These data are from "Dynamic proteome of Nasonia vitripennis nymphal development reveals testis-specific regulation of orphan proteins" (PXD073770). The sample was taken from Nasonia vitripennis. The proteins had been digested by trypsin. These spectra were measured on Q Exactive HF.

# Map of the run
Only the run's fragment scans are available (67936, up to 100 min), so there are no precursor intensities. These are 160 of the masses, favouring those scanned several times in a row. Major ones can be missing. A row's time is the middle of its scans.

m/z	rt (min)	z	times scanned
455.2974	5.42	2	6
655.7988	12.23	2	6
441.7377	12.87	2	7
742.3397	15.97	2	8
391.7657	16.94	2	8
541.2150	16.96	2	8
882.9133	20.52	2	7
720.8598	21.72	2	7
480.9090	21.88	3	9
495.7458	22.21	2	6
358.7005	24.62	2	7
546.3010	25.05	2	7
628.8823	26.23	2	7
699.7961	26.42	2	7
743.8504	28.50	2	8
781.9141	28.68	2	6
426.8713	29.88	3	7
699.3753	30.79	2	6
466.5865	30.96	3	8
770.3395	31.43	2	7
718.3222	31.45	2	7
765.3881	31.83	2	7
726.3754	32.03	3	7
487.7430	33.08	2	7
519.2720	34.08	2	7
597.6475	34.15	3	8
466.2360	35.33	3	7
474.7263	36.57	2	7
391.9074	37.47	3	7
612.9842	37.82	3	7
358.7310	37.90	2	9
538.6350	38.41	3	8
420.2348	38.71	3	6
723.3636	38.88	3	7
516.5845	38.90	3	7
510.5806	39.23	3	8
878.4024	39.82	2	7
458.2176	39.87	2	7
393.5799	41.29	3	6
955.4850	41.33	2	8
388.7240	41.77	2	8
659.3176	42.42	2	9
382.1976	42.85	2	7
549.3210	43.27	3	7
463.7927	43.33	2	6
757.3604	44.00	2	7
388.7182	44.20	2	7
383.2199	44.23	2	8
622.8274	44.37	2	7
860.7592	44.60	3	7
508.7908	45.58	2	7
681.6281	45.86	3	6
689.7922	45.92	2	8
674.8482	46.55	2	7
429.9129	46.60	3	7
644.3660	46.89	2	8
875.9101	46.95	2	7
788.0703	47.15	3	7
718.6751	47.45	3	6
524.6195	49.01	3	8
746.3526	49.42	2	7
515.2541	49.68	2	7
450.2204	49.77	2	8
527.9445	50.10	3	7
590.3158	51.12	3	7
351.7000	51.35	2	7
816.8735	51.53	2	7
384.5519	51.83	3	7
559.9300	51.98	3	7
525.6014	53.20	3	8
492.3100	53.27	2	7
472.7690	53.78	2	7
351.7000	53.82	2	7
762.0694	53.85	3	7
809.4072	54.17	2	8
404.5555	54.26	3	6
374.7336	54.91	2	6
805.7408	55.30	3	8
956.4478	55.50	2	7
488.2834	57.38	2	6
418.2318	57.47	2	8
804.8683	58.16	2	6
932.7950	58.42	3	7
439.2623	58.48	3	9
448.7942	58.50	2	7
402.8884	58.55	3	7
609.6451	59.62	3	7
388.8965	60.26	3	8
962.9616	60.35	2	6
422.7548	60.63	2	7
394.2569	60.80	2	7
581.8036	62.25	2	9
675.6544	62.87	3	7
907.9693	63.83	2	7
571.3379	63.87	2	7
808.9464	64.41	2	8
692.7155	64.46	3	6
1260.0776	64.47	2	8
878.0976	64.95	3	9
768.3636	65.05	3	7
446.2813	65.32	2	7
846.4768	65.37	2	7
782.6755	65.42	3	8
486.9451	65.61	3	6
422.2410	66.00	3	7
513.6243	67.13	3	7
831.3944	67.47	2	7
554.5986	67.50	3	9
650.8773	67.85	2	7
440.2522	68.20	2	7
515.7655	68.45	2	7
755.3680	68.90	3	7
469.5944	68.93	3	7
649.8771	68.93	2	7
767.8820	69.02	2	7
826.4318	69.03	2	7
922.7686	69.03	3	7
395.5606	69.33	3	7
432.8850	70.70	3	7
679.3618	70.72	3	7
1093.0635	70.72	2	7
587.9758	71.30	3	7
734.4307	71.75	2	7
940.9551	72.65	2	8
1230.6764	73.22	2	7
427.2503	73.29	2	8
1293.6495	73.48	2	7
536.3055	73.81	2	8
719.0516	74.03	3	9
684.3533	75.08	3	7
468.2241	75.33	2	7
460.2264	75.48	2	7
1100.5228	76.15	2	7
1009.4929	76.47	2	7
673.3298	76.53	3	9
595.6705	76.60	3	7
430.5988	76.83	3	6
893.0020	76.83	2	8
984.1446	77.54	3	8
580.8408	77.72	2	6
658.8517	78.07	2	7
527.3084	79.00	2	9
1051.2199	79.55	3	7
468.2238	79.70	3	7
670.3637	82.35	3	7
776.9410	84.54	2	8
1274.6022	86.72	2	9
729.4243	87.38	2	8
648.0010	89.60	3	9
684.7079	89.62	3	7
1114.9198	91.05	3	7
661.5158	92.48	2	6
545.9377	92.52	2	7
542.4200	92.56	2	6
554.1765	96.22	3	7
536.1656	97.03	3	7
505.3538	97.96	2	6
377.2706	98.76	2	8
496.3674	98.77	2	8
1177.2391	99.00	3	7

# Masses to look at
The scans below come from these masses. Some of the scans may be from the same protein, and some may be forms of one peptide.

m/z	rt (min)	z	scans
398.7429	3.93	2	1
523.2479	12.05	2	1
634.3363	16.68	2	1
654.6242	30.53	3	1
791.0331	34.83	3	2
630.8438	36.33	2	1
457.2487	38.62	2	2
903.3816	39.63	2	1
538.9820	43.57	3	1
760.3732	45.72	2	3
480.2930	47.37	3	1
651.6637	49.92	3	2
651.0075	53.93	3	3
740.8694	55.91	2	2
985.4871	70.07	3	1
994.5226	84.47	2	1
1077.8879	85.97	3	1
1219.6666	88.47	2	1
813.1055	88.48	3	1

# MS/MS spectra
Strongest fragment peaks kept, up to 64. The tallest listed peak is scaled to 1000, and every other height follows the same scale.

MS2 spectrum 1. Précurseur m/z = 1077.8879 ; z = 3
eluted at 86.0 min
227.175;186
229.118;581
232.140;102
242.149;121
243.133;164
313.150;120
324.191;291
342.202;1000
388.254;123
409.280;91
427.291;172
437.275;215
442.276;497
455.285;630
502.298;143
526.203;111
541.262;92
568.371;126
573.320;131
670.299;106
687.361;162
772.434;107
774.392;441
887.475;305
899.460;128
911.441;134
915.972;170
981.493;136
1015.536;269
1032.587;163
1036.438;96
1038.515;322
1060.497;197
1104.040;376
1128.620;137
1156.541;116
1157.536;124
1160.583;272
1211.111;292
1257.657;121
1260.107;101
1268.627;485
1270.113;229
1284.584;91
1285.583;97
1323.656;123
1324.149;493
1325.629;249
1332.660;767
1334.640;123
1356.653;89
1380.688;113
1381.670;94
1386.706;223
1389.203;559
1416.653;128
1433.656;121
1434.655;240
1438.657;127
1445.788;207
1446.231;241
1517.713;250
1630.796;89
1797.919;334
What each peak is: 388.25 (y4) | 502.30 (y5 +N) | 772.43 (y8 +NGV) | 1032.59 (y10 +FI) | 887.48 (y17²⁺) | 915.97 (y18²⁺ +G) | 981.49 (y19²⁺ +M) | 1038.52 (y20²⁺ +N) | 1104.04 (y21²⁺ +M) | 1160.58 (y22²⁺ +L) | 1211.11 (y23²⁺ +T) | 1268.63 (y24²⁺ +D) | 1332.66 (y25²⁺ +Q) | 1389.20 (y26²⁺ +I) | 229.12 (b2 +EV) | 342.20 (b3 +L) | 455.29 (b4 +L) | 568.37 (b5 +I) | 1260.11 (y24-NH3²⁺) | 1323.66 (y25-H2O²⁺) | 1324.15 (y25-NH3²⁺) | 1380.69 (y26-NH3²⁺) | 324.19 (b3-H2O) | 437.28 (b4-H2O) | 1356.65 (b25-H2O²⁺) | 427.29 (a4) | 227.18 (int. LL) | 242.15 (int. IQ)
ID: EVLLIQDTLMNMGAQGVRDDFINGVNGAIK
Chance of being right: 99%

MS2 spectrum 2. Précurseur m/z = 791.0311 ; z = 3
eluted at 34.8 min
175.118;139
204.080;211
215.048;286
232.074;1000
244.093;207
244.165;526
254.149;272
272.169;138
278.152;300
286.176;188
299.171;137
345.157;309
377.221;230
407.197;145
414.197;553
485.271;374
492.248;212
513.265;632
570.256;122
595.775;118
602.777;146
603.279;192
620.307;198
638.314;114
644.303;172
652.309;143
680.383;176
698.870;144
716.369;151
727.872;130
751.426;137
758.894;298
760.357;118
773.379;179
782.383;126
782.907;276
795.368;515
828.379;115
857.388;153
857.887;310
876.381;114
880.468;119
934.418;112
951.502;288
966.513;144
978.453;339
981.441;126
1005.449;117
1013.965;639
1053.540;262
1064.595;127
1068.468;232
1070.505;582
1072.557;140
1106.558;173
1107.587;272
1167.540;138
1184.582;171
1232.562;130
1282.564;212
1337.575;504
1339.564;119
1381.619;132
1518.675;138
What each peak is: 407.20 (y3 +MEK) | 570.26 (y4 +Y) | 795.37 (y6 +PQ) | 981.44 (y8 +GE) | 1068.47 (y9 +S) | 1167.54 (y10 +V) | 1282.56 (y11 +D) | 1381.62 (y12 +V) | 1518.68 (y13 +H) | 828.38 (y14²⁺ +H) | 978.45 (y17²⁺ +AQT) | 1013.97 (y18²⁺ +A) | 1070.51 (y19²⁺ +I) | 232.07 (b2 +AC(cam)) | 345.16 (b3 +I) | 602.78 (b11²⁺) | 652.31 (b12²⁺ +V) | 934.42 (y16-NH3²⁺) | 1005.45 (y18-NH3²⁺) | 204.08 (a2) | 603.28 (b11²⁺ 13C)
ID: AC(cam)IAAQTHHVDVSGEPQYMEK
Chance of being right: 99%
Likely also present: SVVLMSHLGRPDGSK, 2+, precursor 791.92. Ions: 286.18 (b3) | 716.37 (y7) | 966.51 (y9) | 1053.54 (y10) | 1184.58 (y11)

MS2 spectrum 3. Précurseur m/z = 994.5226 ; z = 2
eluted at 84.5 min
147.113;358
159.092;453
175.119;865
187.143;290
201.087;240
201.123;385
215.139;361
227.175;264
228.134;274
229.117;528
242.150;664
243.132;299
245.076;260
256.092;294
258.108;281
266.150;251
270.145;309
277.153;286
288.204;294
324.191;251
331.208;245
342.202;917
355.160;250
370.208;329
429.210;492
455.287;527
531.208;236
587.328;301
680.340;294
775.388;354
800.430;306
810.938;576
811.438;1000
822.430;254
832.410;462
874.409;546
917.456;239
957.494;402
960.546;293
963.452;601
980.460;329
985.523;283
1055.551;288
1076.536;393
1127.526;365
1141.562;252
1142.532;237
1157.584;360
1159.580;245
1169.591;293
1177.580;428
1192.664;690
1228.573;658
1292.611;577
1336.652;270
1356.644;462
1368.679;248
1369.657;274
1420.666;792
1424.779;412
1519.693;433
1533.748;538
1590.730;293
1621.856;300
Compared with scan 1, this peptide measures about 1243.61 Da lighter. Recurring here: that scan's b2, b3 and b4.
What each peak is: 175.12 (y1 +R) | 331.21 (y3 +GV) | 587.33 (y6 +GAQ) | 832.41 (y8 +NM) | 963.45 (y9 +M) | 1076.54 (y10 +L) | 1177.58 (y11 +T) | 1292.61 (y12 +D) | 1420.67 (y13 +Q) | 1533.75 (y14 +I) | 229.12 (b2 +EV) | 342.20 (b3 +L) | 455.29 (b4 +L) | 1159.58 (y11-H2O) | 324.19 (b3-H2O) | 201.12 (a2) | 985.52 (precursor-H2O²⁺)
ID: EVLLIQDTLMNMGAQGVR
Chance of being right: 99%

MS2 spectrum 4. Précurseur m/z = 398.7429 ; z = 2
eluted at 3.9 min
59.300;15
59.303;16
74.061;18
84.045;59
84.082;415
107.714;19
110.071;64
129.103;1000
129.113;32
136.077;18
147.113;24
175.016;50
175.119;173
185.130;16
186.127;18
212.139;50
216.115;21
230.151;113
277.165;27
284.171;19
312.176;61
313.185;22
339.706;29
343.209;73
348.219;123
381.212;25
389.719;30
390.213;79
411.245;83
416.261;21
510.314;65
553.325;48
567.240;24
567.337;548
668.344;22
What each peak is: 175.12 (y1 +R) | 312.18 (y2 +H) | 411.25 (y3 +V) | 510.31 (y4 +V) | 567.34 (y5 +G) | 284.17 (y5²⁺) | 348.22 (y6²⁺ +K) | 230.15 (b2 +TK) | 339.71 (y6-NH3²⁺) | 212.14 (b2-H2O) | 74.06 (a1) | 84.08 (imm K-NH3) | 110.07 (imm H) | 129.11 (imm R)
ID: TKGVVHR
Chance of being right: 99%

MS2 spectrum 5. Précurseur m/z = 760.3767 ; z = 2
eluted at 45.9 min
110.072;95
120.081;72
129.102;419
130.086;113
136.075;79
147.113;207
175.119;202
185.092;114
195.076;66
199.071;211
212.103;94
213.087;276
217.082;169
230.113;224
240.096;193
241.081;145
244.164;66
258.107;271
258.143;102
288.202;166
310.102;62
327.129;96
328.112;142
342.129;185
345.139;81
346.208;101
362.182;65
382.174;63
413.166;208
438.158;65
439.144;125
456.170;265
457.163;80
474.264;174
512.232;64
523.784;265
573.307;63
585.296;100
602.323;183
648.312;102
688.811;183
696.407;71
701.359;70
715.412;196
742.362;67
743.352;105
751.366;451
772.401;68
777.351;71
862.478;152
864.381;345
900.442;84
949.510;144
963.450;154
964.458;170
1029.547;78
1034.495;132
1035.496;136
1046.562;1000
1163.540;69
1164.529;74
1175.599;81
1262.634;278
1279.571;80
What each peak is: 147.11 (y1 +K) | 346.21 (y3 +AQ) | 474.26 (y4 +Q) | 602.32 (y5 +Q) | 715.41 (y6 +L) | 862.48 (y7 +F) | 949.51 (y8 +S) | 1046.56 (y9 +P) | 523.78 (y9²⁺) | 1175.60 (y10 +E) | 1262.63 (y11 +S) | 258.11 (b2 +QE) | 345.14 (b3 +S) | 129.10 (y1-H2O) | 130.09 (y1-NH3) | 258.14 (y2-NH3) | 585.30 (y5-NH3) | 240.10 (b2-H2O) | 241.08 (b2-NH3) | 327.13 (b3-H2O) | 328.11 (b3-NH3) | 456.17 (b4-H2O) | 230.11 (a2) | 751.37 (precursor-H2O²⁺) | 185.09 (int. PS) | 199.07 (int. ES-H2O) | 217.08 (int. ES) | 701.36 (int. PSFLQQ) | 120.08 (imm F)
ID: QESEPSFLQQAQK
Chance of being right: 99%

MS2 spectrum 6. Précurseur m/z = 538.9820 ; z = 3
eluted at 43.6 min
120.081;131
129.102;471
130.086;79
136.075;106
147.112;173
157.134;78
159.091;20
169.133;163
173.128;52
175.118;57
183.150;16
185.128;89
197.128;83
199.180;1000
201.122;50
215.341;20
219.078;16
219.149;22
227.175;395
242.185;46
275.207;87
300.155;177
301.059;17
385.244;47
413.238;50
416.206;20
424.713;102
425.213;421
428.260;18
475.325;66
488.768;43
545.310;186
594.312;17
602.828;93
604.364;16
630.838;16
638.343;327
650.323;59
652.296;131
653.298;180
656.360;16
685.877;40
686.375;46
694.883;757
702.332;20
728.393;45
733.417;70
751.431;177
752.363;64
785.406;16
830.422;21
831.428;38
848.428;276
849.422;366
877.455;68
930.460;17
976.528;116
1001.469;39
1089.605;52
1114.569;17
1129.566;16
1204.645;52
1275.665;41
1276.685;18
What each peak is: 147.11 (y1 +K) | 275.21 (y2 +K) | 475.33 (y4 +SL) | 604.36 (y5 +E) | 733.42 (y6 +E) | 848.43 (y7 +D) | 976.53 (y8 +K) | 488.77 (y8²⁺) | 1089.61 (y9 +L) | 545.31 (y9²⁺) | 1204.65 (y10 +D) | 602.83 (y10²⁺) | 1275.67 (y11 +A) | 638.34 (y11²⁺) | 694.88 (y12²⁺ +I) | 751.43 (y13²⁺ +I) | 227.18 (b2 +II) | 129.10 (y1-H2O) | 130.09 (y1-NH3) | 830.42 (y7-H2O) | 416.21 (y7-NH3²⁺) | 594.31 (y10-NH3²⁺) | 685.88 (y12-H2O²⁺) | 686.38 (y12-NH3²⁺) | 199.18 (a2) | 157.13 (int. IA-CO) | 173.13 (int. SL-CO) | 185.13 (int. IA) | 201.12 (int. SL) | 242.19 (int. LK) | 300.16 (int. IAD) | 413.24 (int. IIAD)
ID: IIIADLKDEESLKK
Chance of being right: 99%

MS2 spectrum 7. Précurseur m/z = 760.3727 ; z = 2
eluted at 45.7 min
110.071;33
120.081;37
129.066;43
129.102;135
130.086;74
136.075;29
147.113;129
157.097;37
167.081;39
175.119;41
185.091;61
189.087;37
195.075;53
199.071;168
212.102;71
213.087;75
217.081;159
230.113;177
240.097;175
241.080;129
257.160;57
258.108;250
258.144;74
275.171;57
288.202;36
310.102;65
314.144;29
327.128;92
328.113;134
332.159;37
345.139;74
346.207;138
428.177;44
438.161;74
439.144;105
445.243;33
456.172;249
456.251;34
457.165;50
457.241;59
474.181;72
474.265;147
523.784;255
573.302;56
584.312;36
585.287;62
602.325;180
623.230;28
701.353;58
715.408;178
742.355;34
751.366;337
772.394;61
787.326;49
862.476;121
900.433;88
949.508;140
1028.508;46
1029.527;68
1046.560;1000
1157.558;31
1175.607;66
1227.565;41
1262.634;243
Same precursor as scan 5 and at about the same time. The peaks in common include scan 5's y5, y6, y7, y8, y9, y9²⁺, y10 and y11.
What each peak is: 147.11 (y1 +K) | 275.17 (y2 +Q) | 346.21 (y3 +A) | 474.27 (y4 +Q) | 602.33 (y5 +Q) | 715.41 (y6 +L) | 862.48 (y7 +F) | 949.51 (y8 +S) | 1046.56 (y9 +P) | 523.78 (y9²⁺) | 1175.61 (y10 +E) | 1262.63 (y11 +S) | 258.11 (b2 +QE) | 345.14 (b3 +S) | 474.18 (b4 +E) | 129.10 (y1-H2O) | 130.09 (y1-NH3) | 257.16 (y2-H2O) | 258.14 (y2-NH3) | 457.24 (y4-NH3) | 1029.53 (y9-NH3) | 240.10 (b2-H2O) | 241.08 (b2-NH3) | 327.13 (b3-H2O) | 328.11 (b3-NH3) | 456.17 (b4-H2O) | 787.33 (b7-H2O) | 1227.57 (b11-H2O) | 230.11 (a2) | 751.37 (precursor-H2O²⁺) | 157.10 (int. PS-CO) | 167.08 (int. PS-H2O) | 185.09 (int. PS) | 189.09 (int. ES-CO) | 199.07 (int. ES-H2O) | 217.08 (int. ES) | 332.16 (int. PSF) | 445.24 (int. PSFL) | 573.30 (int. PSFLQ) | 120.08 (imm F)
ID: QESEPSFLQQAQK
Chance of being right: 99%

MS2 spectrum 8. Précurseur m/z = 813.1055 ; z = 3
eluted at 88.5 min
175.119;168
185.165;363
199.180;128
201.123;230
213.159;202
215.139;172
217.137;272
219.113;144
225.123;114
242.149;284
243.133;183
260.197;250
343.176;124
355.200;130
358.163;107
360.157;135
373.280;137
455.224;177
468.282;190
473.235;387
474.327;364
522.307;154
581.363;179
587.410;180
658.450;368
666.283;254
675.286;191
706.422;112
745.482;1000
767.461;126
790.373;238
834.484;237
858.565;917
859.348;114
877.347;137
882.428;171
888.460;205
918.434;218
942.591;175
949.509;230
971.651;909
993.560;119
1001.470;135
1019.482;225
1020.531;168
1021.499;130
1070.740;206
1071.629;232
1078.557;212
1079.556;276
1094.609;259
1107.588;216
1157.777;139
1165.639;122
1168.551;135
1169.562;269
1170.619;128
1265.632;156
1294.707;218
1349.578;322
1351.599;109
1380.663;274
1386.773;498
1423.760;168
What each peak is: 260.20 (y2 +LK) | 373.28 (y3 +I) | 474.33 (y4 +T) | 587.41 (y5 +L) | 658.45 (y6 +A) | 745.48 (y7 +S) | 858.57 (y8 +L) | 971.65 (y9 +L) | 201.12 (b2 +VT) | 473.24 (b5 +GTN) | 790.37 (b8 +PGY) | 918.43 (b10 +GA) | 1019.48 (b11 +T) | 455.22 (b5-H2O) | 1001.47 (b11-H2O) | 1349.58 (b14-H2O) | 185.17 (int. VL-CO) | 213.16 (int. VL) | 215.14 (int. LT)
ID: VTGTNPGYGATC(cam)TSVLLSALTILK
Chance of being right: 99%

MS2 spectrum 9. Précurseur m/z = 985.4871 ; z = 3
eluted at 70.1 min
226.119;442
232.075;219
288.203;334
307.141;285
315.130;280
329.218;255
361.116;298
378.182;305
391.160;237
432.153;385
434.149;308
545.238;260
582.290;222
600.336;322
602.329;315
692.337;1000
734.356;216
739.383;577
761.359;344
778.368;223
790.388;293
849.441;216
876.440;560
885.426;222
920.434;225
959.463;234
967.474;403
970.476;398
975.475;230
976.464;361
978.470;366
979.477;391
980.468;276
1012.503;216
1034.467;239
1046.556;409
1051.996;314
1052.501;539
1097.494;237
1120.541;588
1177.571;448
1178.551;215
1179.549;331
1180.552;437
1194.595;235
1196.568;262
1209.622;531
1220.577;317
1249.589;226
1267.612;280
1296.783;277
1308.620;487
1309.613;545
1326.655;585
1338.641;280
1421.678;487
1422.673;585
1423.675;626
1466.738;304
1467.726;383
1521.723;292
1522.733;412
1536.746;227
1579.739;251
What each peak is: 288.20 (y2 +LR) | 602.33 (y5 +ANE) | 739.38 (y6 +H) | 876.44 (y7 +H) | 1046.56 (y9 +GL) | 1209.62 (y10 +Y) | 1466.74 (y13 +SAV) | 970.48 (y17²⁺) | 1052.00 (y18²⁺ +Y) | 1120.54 (y19²⁺ +H) | 582.29 (b7-H2O) | 1052.50 (b11-H2O) | 778.37 (b15-H2O²⁺) | 315.13 (int. ANE)
ID: SN(deam)VGGALLHYGTWESAVYGLHHANELR as its M+2 isotope
Chance of being right: 75%
Competing matches: SNVGGALLHYGTWESAVYGLHHANELR as its M+3 isotope (15%)
The 1 Da shift has two readings: isotope or deamidation.

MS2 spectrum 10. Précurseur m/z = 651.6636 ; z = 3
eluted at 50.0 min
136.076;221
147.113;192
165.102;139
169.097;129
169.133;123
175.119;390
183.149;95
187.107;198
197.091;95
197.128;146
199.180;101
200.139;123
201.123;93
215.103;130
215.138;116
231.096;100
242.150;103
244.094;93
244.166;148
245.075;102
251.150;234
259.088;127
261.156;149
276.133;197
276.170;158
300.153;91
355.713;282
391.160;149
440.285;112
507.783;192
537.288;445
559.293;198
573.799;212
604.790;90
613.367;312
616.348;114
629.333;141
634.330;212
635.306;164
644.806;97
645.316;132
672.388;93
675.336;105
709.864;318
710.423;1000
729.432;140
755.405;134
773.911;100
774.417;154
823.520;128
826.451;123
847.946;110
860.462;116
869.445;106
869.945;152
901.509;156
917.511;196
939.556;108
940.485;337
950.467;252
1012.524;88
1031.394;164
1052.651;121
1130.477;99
What each peak is: 147.11 (y1 +K) | 613.37 (y7) | 710.42 (y8 +P) | 355.71 (y8²⁺) | 1130.48 (b11) | 187.11 (y2-NH3) | 242.15 (int. ALG)
ID: ESDKMPDNGGVLPPGAALGK
Chance of being right: 90%

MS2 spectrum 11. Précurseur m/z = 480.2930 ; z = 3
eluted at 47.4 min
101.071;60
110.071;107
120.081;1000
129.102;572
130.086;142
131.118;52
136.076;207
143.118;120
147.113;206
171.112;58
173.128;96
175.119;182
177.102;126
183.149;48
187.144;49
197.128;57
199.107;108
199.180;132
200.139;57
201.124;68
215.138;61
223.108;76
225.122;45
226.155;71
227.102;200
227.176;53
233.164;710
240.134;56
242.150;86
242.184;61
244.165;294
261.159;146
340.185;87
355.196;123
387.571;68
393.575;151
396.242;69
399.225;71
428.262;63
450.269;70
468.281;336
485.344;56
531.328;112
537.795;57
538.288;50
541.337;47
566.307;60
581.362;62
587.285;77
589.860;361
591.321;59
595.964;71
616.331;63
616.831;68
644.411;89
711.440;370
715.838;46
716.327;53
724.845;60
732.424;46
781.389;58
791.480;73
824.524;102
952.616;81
What each peak is: 147.11 (y1 +K) | 244.17 (y2 +P) | 485.34 (y4 +LK) | 711.44 (y6 +PE) | 824.52 (y7 +L) | 952.62 (y8 +K) | 541.34 (y9²⁺ +E) | 589.86 (y10²⁺ +P) | 393.58 (y10³⁺) | 261.16 (b2 +LF) | 129.10 (y1-H2O) | 130.09 (y1-NH3) | 226.16 (y2-H2O) | 233.16 (a2) | 199.11 (int. PE-CO) | 227.10 (int. PE) | 242.18 (int. KL) | 340.19 (int. LPE) | 355.20 (int. PEK) | 468.28 (int. PEKL) | 120.08 (imm F)
ID: LFPEKLPELKPK
Chance of being right: 99%

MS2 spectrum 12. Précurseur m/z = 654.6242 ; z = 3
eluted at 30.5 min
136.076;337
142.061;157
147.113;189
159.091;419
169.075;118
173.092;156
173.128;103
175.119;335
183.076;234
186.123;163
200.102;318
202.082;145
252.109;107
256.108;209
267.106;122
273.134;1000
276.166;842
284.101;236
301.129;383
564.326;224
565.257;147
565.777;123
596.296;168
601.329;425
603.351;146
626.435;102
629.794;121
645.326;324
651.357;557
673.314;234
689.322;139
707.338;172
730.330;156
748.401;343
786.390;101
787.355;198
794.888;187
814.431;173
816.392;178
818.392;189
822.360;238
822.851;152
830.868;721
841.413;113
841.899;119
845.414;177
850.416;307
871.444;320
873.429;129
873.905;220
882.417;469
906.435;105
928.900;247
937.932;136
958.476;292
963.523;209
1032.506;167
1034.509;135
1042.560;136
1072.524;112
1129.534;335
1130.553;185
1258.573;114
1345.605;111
What each peak is: 175.12 (y1 +R) | 564.33 (y5) | 651.36 (y6 +S) | 814.43 (y7 +Y) | 871.44 (y8 +G) | 958.48 (y9 +S) | 1072.52 (y10 +N) | 1129.53 (y11 +G) | 1258.57 (y12 +E) | 629.79 (y12²⁺) | 1345.61 (y13 +S) | 673.31 (y13²⁺) | 730.33 (y14²⁺ +N) | 787.36 (y15²⁺ +N) | 830.87 (y16²⁺ +S) | 301.13 (b2 +NW) | 822.36 (y16-NH3²⁺) | 284.10 (b2-NH3) | 273.13 (a2) | 202.08 (int. SN) | 136.08 (imm Y) | 159.09 (imm W)
ID: NWSNNSEGNSGYSGGFKR as its M+1 isotope
Chance of being right: 99%

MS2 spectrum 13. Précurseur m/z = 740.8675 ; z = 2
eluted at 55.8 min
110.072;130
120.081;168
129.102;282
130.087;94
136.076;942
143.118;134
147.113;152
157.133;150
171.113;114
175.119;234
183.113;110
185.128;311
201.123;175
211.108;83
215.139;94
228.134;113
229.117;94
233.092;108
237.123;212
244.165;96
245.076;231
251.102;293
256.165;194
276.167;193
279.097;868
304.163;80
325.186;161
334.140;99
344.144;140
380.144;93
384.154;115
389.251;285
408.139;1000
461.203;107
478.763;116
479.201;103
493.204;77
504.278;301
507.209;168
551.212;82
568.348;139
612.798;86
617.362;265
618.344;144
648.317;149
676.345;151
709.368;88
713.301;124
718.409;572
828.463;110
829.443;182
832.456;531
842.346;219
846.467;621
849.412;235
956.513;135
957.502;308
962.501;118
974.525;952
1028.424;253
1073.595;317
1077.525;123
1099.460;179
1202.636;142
What each peak is: 175.12 (y1 +R) | 276.17 (y2 +T) | 389.25 (y3 +I) | 504.28 (y4 +D) | 617.36 (y5 +L) | 718.41 (y6 +T) | 846.47 (y7 +Q) | 974.53 (y8 +Q) | 1073.60 (y9 +V) | 1202.64 (y10 +E) | 279.10 (b2 +YD) | 408.14 (b3 +E) | 507.21 (b4 +V) | 828.46 (y7-H2O) | 829.44 (y7-NH3) | 956.51 (y8-H2O) | 957.50 (y8-NH3) | 478.76 (y8-H2O²⁺) | 251.10 (a2) | 380.14 (a3) | 201.12 (int. EV-CO) | 211.11 (int. EV-H2O) | 215.14 (int. TL) | 228.13 (int. VQ) | 229.12 (int. EV) | 245.08 (int. DE) | 344.14 (int. DEV) | 136.08 (imm Y)
ID: YDEVQQTLDITR
Chance of being right: 99%

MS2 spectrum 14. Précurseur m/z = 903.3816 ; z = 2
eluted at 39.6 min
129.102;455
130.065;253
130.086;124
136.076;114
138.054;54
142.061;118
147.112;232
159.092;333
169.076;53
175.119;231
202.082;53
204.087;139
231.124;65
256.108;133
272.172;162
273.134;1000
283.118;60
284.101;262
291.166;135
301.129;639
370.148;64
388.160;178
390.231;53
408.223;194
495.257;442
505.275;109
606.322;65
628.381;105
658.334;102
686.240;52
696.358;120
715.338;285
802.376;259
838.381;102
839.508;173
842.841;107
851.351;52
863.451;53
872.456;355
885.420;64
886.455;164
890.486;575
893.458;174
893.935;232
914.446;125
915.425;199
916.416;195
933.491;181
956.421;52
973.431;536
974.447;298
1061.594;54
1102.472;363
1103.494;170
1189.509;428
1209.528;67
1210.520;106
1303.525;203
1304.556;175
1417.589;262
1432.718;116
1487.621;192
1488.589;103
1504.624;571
What each peak is: 147.11 (y1 +K) | 408.22 (y4 +GGF) | 495.26 (y5 +S) | 715.34 (y7 +GY) | 802.38 (y8 +S) | 916.42 (y9 +N) | 973.43 (y10 +G) | 1102.47 (y11 +E) | 1189.51 (y12 +S) | 1417.59 (y14 +NN) | 1504.62 (y15 +S) | 301.13 (b2 +NW) | 388.16 (b3 +S) | 129.10 (y1-H2O) | 130.09 (y1-NH3) | 283.12 (b2-H2O) | 284.10 (b2-NH3) | 370.15 (b3-H2O) | 273.13 (a2) | 202.08 (int. SN) | 136.08 (imm Y) | 159.09 (imm W)
ID: NWSNNSEGNSGYSGGFK as its M+1 isotope
Chance of being right: 99%

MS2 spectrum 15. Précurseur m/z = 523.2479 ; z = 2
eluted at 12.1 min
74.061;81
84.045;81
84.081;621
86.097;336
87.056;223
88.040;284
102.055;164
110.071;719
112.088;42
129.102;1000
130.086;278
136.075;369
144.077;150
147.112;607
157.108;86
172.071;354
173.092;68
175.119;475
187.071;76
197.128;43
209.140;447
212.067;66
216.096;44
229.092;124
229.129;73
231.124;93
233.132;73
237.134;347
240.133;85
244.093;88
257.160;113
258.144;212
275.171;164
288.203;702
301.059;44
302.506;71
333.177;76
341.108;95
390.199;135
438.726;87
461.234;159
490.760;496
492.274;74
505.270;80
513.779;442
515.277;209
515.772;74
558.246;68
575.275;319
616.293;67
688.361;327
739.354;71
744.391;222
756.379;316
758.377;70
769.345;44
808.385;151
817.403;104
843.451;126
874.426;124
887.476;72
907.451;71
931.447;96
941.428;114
What each peak is: 147.11 (y1 +K) | 275.17 (y2 +Q) | 390.20 (y3 +D) | 461.23 (y4 +A) | 575.28 (y5 +N) | 688.36 (y6 +L) | 817.40 (y7 +E) | 874.43 (y8 +G) | 931.45 (y9 +G) | 172.07 (b2 +NG) | 229.09 (b3 +G) | 129.10 (y1-H2O) | 130.09 (y1-NH3) | 257.16 (y2-H2O) | 258.14 (y2-NH3) | 558.25 (y5-NH3) | 212.07 (b3-NH3) | 341.11 (b4-NH3) | 87.06 (a1) | 144.08 (a2) | 244.09 (int. GGE) | 84.05 (imm E-H2O) | 84.08 (imm K-NH3) | 86.10 (imm L/I) | 88.04 (imm D) | 102.06 (imm E)
ID: NGGELNADQK
Chance of being right: 99%

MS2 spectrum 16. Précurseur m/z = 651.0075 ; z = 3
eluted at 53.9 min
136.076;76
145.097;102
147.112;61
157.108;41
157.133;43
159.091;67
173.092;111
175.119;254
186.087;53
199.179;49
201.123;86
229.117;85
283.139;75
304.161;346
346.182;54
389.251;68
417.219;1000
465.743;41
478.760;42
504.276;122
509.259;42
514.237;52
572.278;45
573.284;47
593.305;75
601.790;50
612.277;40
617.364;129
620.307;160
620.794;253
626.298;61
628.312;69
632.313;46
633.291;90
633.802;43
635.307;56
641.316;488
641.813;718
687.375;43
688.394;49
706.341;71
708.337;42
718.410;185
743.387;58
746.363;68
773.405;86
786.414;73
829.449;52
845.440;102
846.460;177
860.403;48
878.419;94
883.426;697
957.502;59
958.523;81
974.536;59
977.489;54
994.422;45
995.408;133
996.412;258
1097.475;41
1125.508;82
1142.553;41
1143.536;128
Compared with scan 13, the neutral mass is about 470.28 Da heavier. Shared peaks include scan 13's y1, y3, y4, y5, y6, y7 and y8. Moved by the same mass: scan 13's b3 to 878.42 (b8 here), b4 to 977.49 (b9 here).
What each peak is: 175.12 (y1 +R) | 389.25 (y3 +IT) | 504.28 (y4 +D) | 617.36 (y5 +L) | 718.41 (y6 +T) | 846.46 (y7 +Q) | 974.54 (y8 +Q) | 173.09 (b2 +TA) | 878.42 (b8) | 977.49 (b9 +V) | 157.11 (y1-H2O) | 829.45 (y7-NH3) | 957.50 (y8-NH3) | 478.76 (y8-H2O²⁺) | 593.31 (y10-NH3²⁺) | 860.40 (b8-H2O) | 145.10 (a2) | 136.08 (imm Y)
ID: TAVAKYDEVQQTLDITR
Chance of being right: 99%

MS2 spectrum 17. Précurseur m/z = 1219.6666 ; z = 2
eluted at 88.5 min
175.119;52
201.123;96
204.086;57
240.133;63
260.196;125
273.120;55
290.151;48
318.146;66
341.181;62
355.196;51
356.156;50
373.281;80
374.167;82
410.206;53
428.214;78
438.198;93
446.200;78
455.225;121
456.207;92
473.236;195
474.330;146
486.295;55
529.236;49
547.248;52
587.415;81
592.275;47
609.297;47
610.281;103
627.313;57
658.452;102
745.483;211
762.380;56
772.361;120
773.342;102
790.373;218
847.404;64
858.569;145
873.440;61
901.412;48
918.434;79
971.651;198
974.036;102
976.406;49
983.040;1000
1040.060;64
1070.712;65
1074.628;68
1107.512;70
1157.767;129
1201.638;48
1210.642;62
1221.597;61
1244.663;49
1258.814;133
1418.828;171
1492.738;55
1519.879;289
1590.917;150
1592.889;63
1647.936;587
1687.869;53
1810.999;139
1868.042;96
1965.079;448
What each peak is: 260.20 (y2 +LK) | 373.28 (y3 +I) | 474.33 (y4 +T) | 587.42 (y5 +L) | 658.45 (y6 +A) | 745.48 (y7 +S) | 858.57 (y8 +L) | 971.65 (y9 +L) | 1070.71 (y10 +V) | 1157.77 (y11 +S) | 1258.81 (y12 +T) | 1418.83 (y13 +C(cam)) | 1519.88 (y14 +T) | 1590.92 (y15 +A) | 1647.94 (y16 +G) | 1811.00 (y17 +Y) | 1868.04 (y18 +G) | 1965.08 (y19 +P) | 983.04 (y19²⁺) | 1040.06 (y20²⁺ +N) | 201.12 (b2 +VT) | 473.24 (b5 +GTN) | 627.31 (b7 +PG) | 790.37 (b8 +Y) | 847.40 (b9 +G) | 918.43 (b10 +A) | 974.04 (y19-H2O²⁺) | 240.13 (b3-H2O) | 341.18 (b4-H2O) | 455.23 (b5-H2O) | 456.21 (b5-NH3) | 609.30 (b7-H2O) | 610.28 (b7-NH3) | 772.36 (b8-H2O) | 773.34 (b8-NH3) | 901.41 (b10-NH3) | 762.38 (a8) | 1210.64 (precursor-NH3²⁺) | 273.12 (int. GTN) | 318.15 (int. PGY) | 374.17 (int. TGTN) | 547.25 (int. PGYGAT)
ID: VTGTNPGYGATC(cam)TSVLLSALTILK as its M+1 isotope
Chance of being right: 90%

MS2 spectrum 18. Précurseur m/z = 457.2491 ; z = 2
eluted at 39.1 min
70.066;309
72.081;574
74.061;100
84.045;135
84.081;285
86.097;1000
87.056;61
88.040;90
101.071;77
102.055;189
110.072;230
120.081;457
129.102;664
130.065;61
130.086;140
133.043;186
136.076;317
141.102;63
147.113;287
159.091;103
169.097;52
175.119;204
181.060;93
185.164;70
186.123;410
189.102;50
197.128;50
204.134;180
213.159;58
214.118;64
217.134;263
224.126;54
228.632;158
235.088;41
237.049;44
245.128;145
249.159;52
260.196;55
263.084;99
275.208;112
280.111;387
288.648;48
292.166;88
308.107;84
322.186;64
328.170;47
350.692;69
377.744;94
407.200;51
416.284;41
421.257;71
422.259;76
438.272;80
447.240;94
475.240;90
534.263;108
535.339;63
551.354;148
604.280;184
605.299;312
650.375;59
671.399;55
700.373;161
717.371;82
What each peak is: no ion series assigned
ID: no reliable match

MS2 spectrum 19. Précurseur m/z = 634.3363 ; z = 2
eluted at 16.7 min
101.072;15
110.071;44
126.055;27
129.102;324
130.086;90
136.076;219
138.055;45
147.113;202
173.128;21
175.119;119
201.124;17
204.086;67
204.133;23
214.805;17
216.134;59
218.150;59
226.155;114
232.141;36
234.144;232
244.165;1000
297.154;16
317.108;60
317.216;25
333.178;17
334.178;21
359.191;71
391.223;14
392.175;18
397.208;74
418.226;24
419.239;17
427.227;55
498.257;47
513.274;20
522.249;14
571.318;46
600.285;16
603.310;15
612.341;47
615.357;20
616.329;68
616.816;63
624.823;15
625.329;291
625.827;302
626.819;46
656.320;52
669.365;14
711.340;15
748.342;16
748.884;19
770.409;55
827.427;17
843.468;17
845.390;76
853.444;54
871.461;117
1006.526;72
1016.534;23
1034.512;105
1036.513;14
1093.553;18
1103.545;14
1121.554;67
What each peak is: 147.11 (y1 +K) | 234.14 (y2 +S) | 397.21 (y3 +Y) | 498.26 (y4 +T) | 656.32 (y6 +GT) | 513.27 (b4) | 612.34 (b5 +V) | 669.37 (b6 +G) | 770.41 (b7 +T) | 871.46 (b8 +T) | 1034.51 (b9 +Y) | 1121.55 (b10 +S) | 129.10 (y1-H2O) | 130.09 (y1-NH3) | 216.13 (y2-H2O) | 853.44 (b8-H2O) | 427.23 (b8-H2O²⁺) | 1103.55 (b10-H2O) | 101.07 (a1) | 843.47 (a8) | 1006.53 (a9) | 1093.55 (a10) | 625.33 (precursor-H2O²⁺) | 625.83 (precursor-NH3²⁺) | 359.19 (int. VGTT) | 136.08 (imm Y)
ID: QREVVGTTYSK
Chance of being right: 98%

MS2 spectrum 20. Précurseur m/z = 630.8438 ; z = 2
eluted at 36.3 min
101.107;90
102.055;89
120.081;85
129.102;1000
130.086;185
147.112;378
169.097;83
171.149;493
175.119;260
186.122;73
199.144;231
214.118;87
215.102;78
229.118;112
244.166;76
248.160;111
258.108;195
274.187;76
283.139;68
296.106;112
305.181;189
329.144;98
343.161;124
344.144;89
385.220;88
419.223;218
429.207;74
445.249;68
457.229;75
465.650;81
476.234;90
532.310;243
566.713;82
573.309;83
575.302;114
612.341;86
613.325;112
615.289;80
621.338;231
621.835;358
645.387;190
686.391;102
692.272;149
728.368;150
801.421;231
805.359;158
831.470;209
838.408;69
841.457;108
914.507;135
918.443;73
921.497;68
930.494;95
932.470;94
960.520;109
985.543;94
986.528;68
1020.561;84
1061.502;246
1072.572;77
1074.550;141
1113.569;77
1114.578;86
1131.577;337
What each peak is: no ion series assigned
ID: not identified

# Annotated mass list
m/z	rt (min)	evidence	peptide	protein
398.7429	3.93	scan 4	TKGVVHR	Saccharopine dehydrogenase NADP binding domain-containing protein (A0A7M7J262)
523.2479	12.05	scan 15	NGGELNADQK	Caprin-1 dimerization domain-containing protein (A0A7M7Q8K7)
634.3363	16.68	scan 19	QREVVGTTYSK	Caprin-1 dimerization domain-containing protein (A0A7M7Q8K7)
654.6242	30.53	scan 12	NWSNNSEGNSGYSGGFKR as its M+1 isotope	Caprin-1 dimerization domain-containing protein (A0A7M7Q8K7)
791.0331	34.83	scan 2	AC(cam)IAAQTHHVDVSGEPQYMEK	Saccharopine dehydrogenase NADP binding domain-containing protein (A0A7M7J262)
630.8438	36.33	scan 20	unassigned	-
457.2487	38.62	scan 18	unassigned	-
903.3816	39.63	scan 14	NWSNNSEGNSGYSGGFK as its M+1 isotope	Caprin-1 dimerization domain-containing protein (A0A7M7Q8K7)
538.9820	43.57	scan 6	IIIADLKDEESLKK	Saccharopine dehydrogenase NADP binding domain-containing protein (A0A7M7J262)
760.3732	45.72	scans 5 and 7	QESEPSFLQQAQK	Caprin-1 dimerization domain-containing protein (A0A7M7Q8K7)
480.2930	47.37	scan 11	LFPEKLPELKPK	Saccharopine dehydrogenase NADP binding domain-containing protein (A0A7M7J262)
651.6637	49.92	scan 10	ESDKMPDNGGVLPPGAALGK	Saccharopine dehydrogenase NADP binding domain-containing protein (A0A7M7J262)
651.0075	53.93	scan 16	TAVAKYDEVQQTLDITR	Caprin-1 dimerization domain-containing protein (A0A7M7Q8K7)
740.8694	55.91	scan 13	YDEVQQTLDITR	Caprin-1 dimerization domain-containing protein (A0A7M7Q8K7)
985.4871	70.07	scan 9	SN(deam)VGGALLHYGTWESAVYGLHHANELR as its M+2 isotope (uncertain)	Saccharopine dehydrogenase NADP binding domain-containing protein (A0A7M7J262)
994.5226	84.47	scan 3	EVLLIQDTLMNMGAQGVR	Caprin-1 dimerization domain-containing protein (A0A7M7Q8K7)
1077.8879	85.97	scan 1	EVLLIQDTLMNMGAQGVRDDFINGVNGAIK	Caprin-1 dimerization domain-containing protein (A0A7M7Q8K7)
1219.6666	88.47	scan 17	VTGTNPGYGATC(cam)TSVLLSALTILK as its M+1 isotope	Saccharopine dehydrogenase NADP binding domain-containing protein (A0A7M7J262)
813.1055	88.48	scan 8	VTGTNPGYGATC(cam)TSVLLSALTILK	Saccharopine dehydrogenase NADP binding domain-containing protein (A0A7M7J262)

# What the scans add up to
- Scans 1, 3, 5, 7, 12, 13, 14, 15, 16 and 19: 9 peptides of Caprin-1 dimerization domain-containing protein (A0A7M7Q8K7). These scans cover residues 50-76, 114-143, 166-178, 191-201 and 599-616 of its 668 residues.
- Scans 2, 4, 6, 8, 9, 10, 11 and 17: 7 peptides of Saccharopine dehydrogenase NADP binding domain-containing protein (A0A7M7J262). These scans cover residues 64-77, 102-122, 177-203, 209-220, 223-229 and 360-403 of its 425 residues.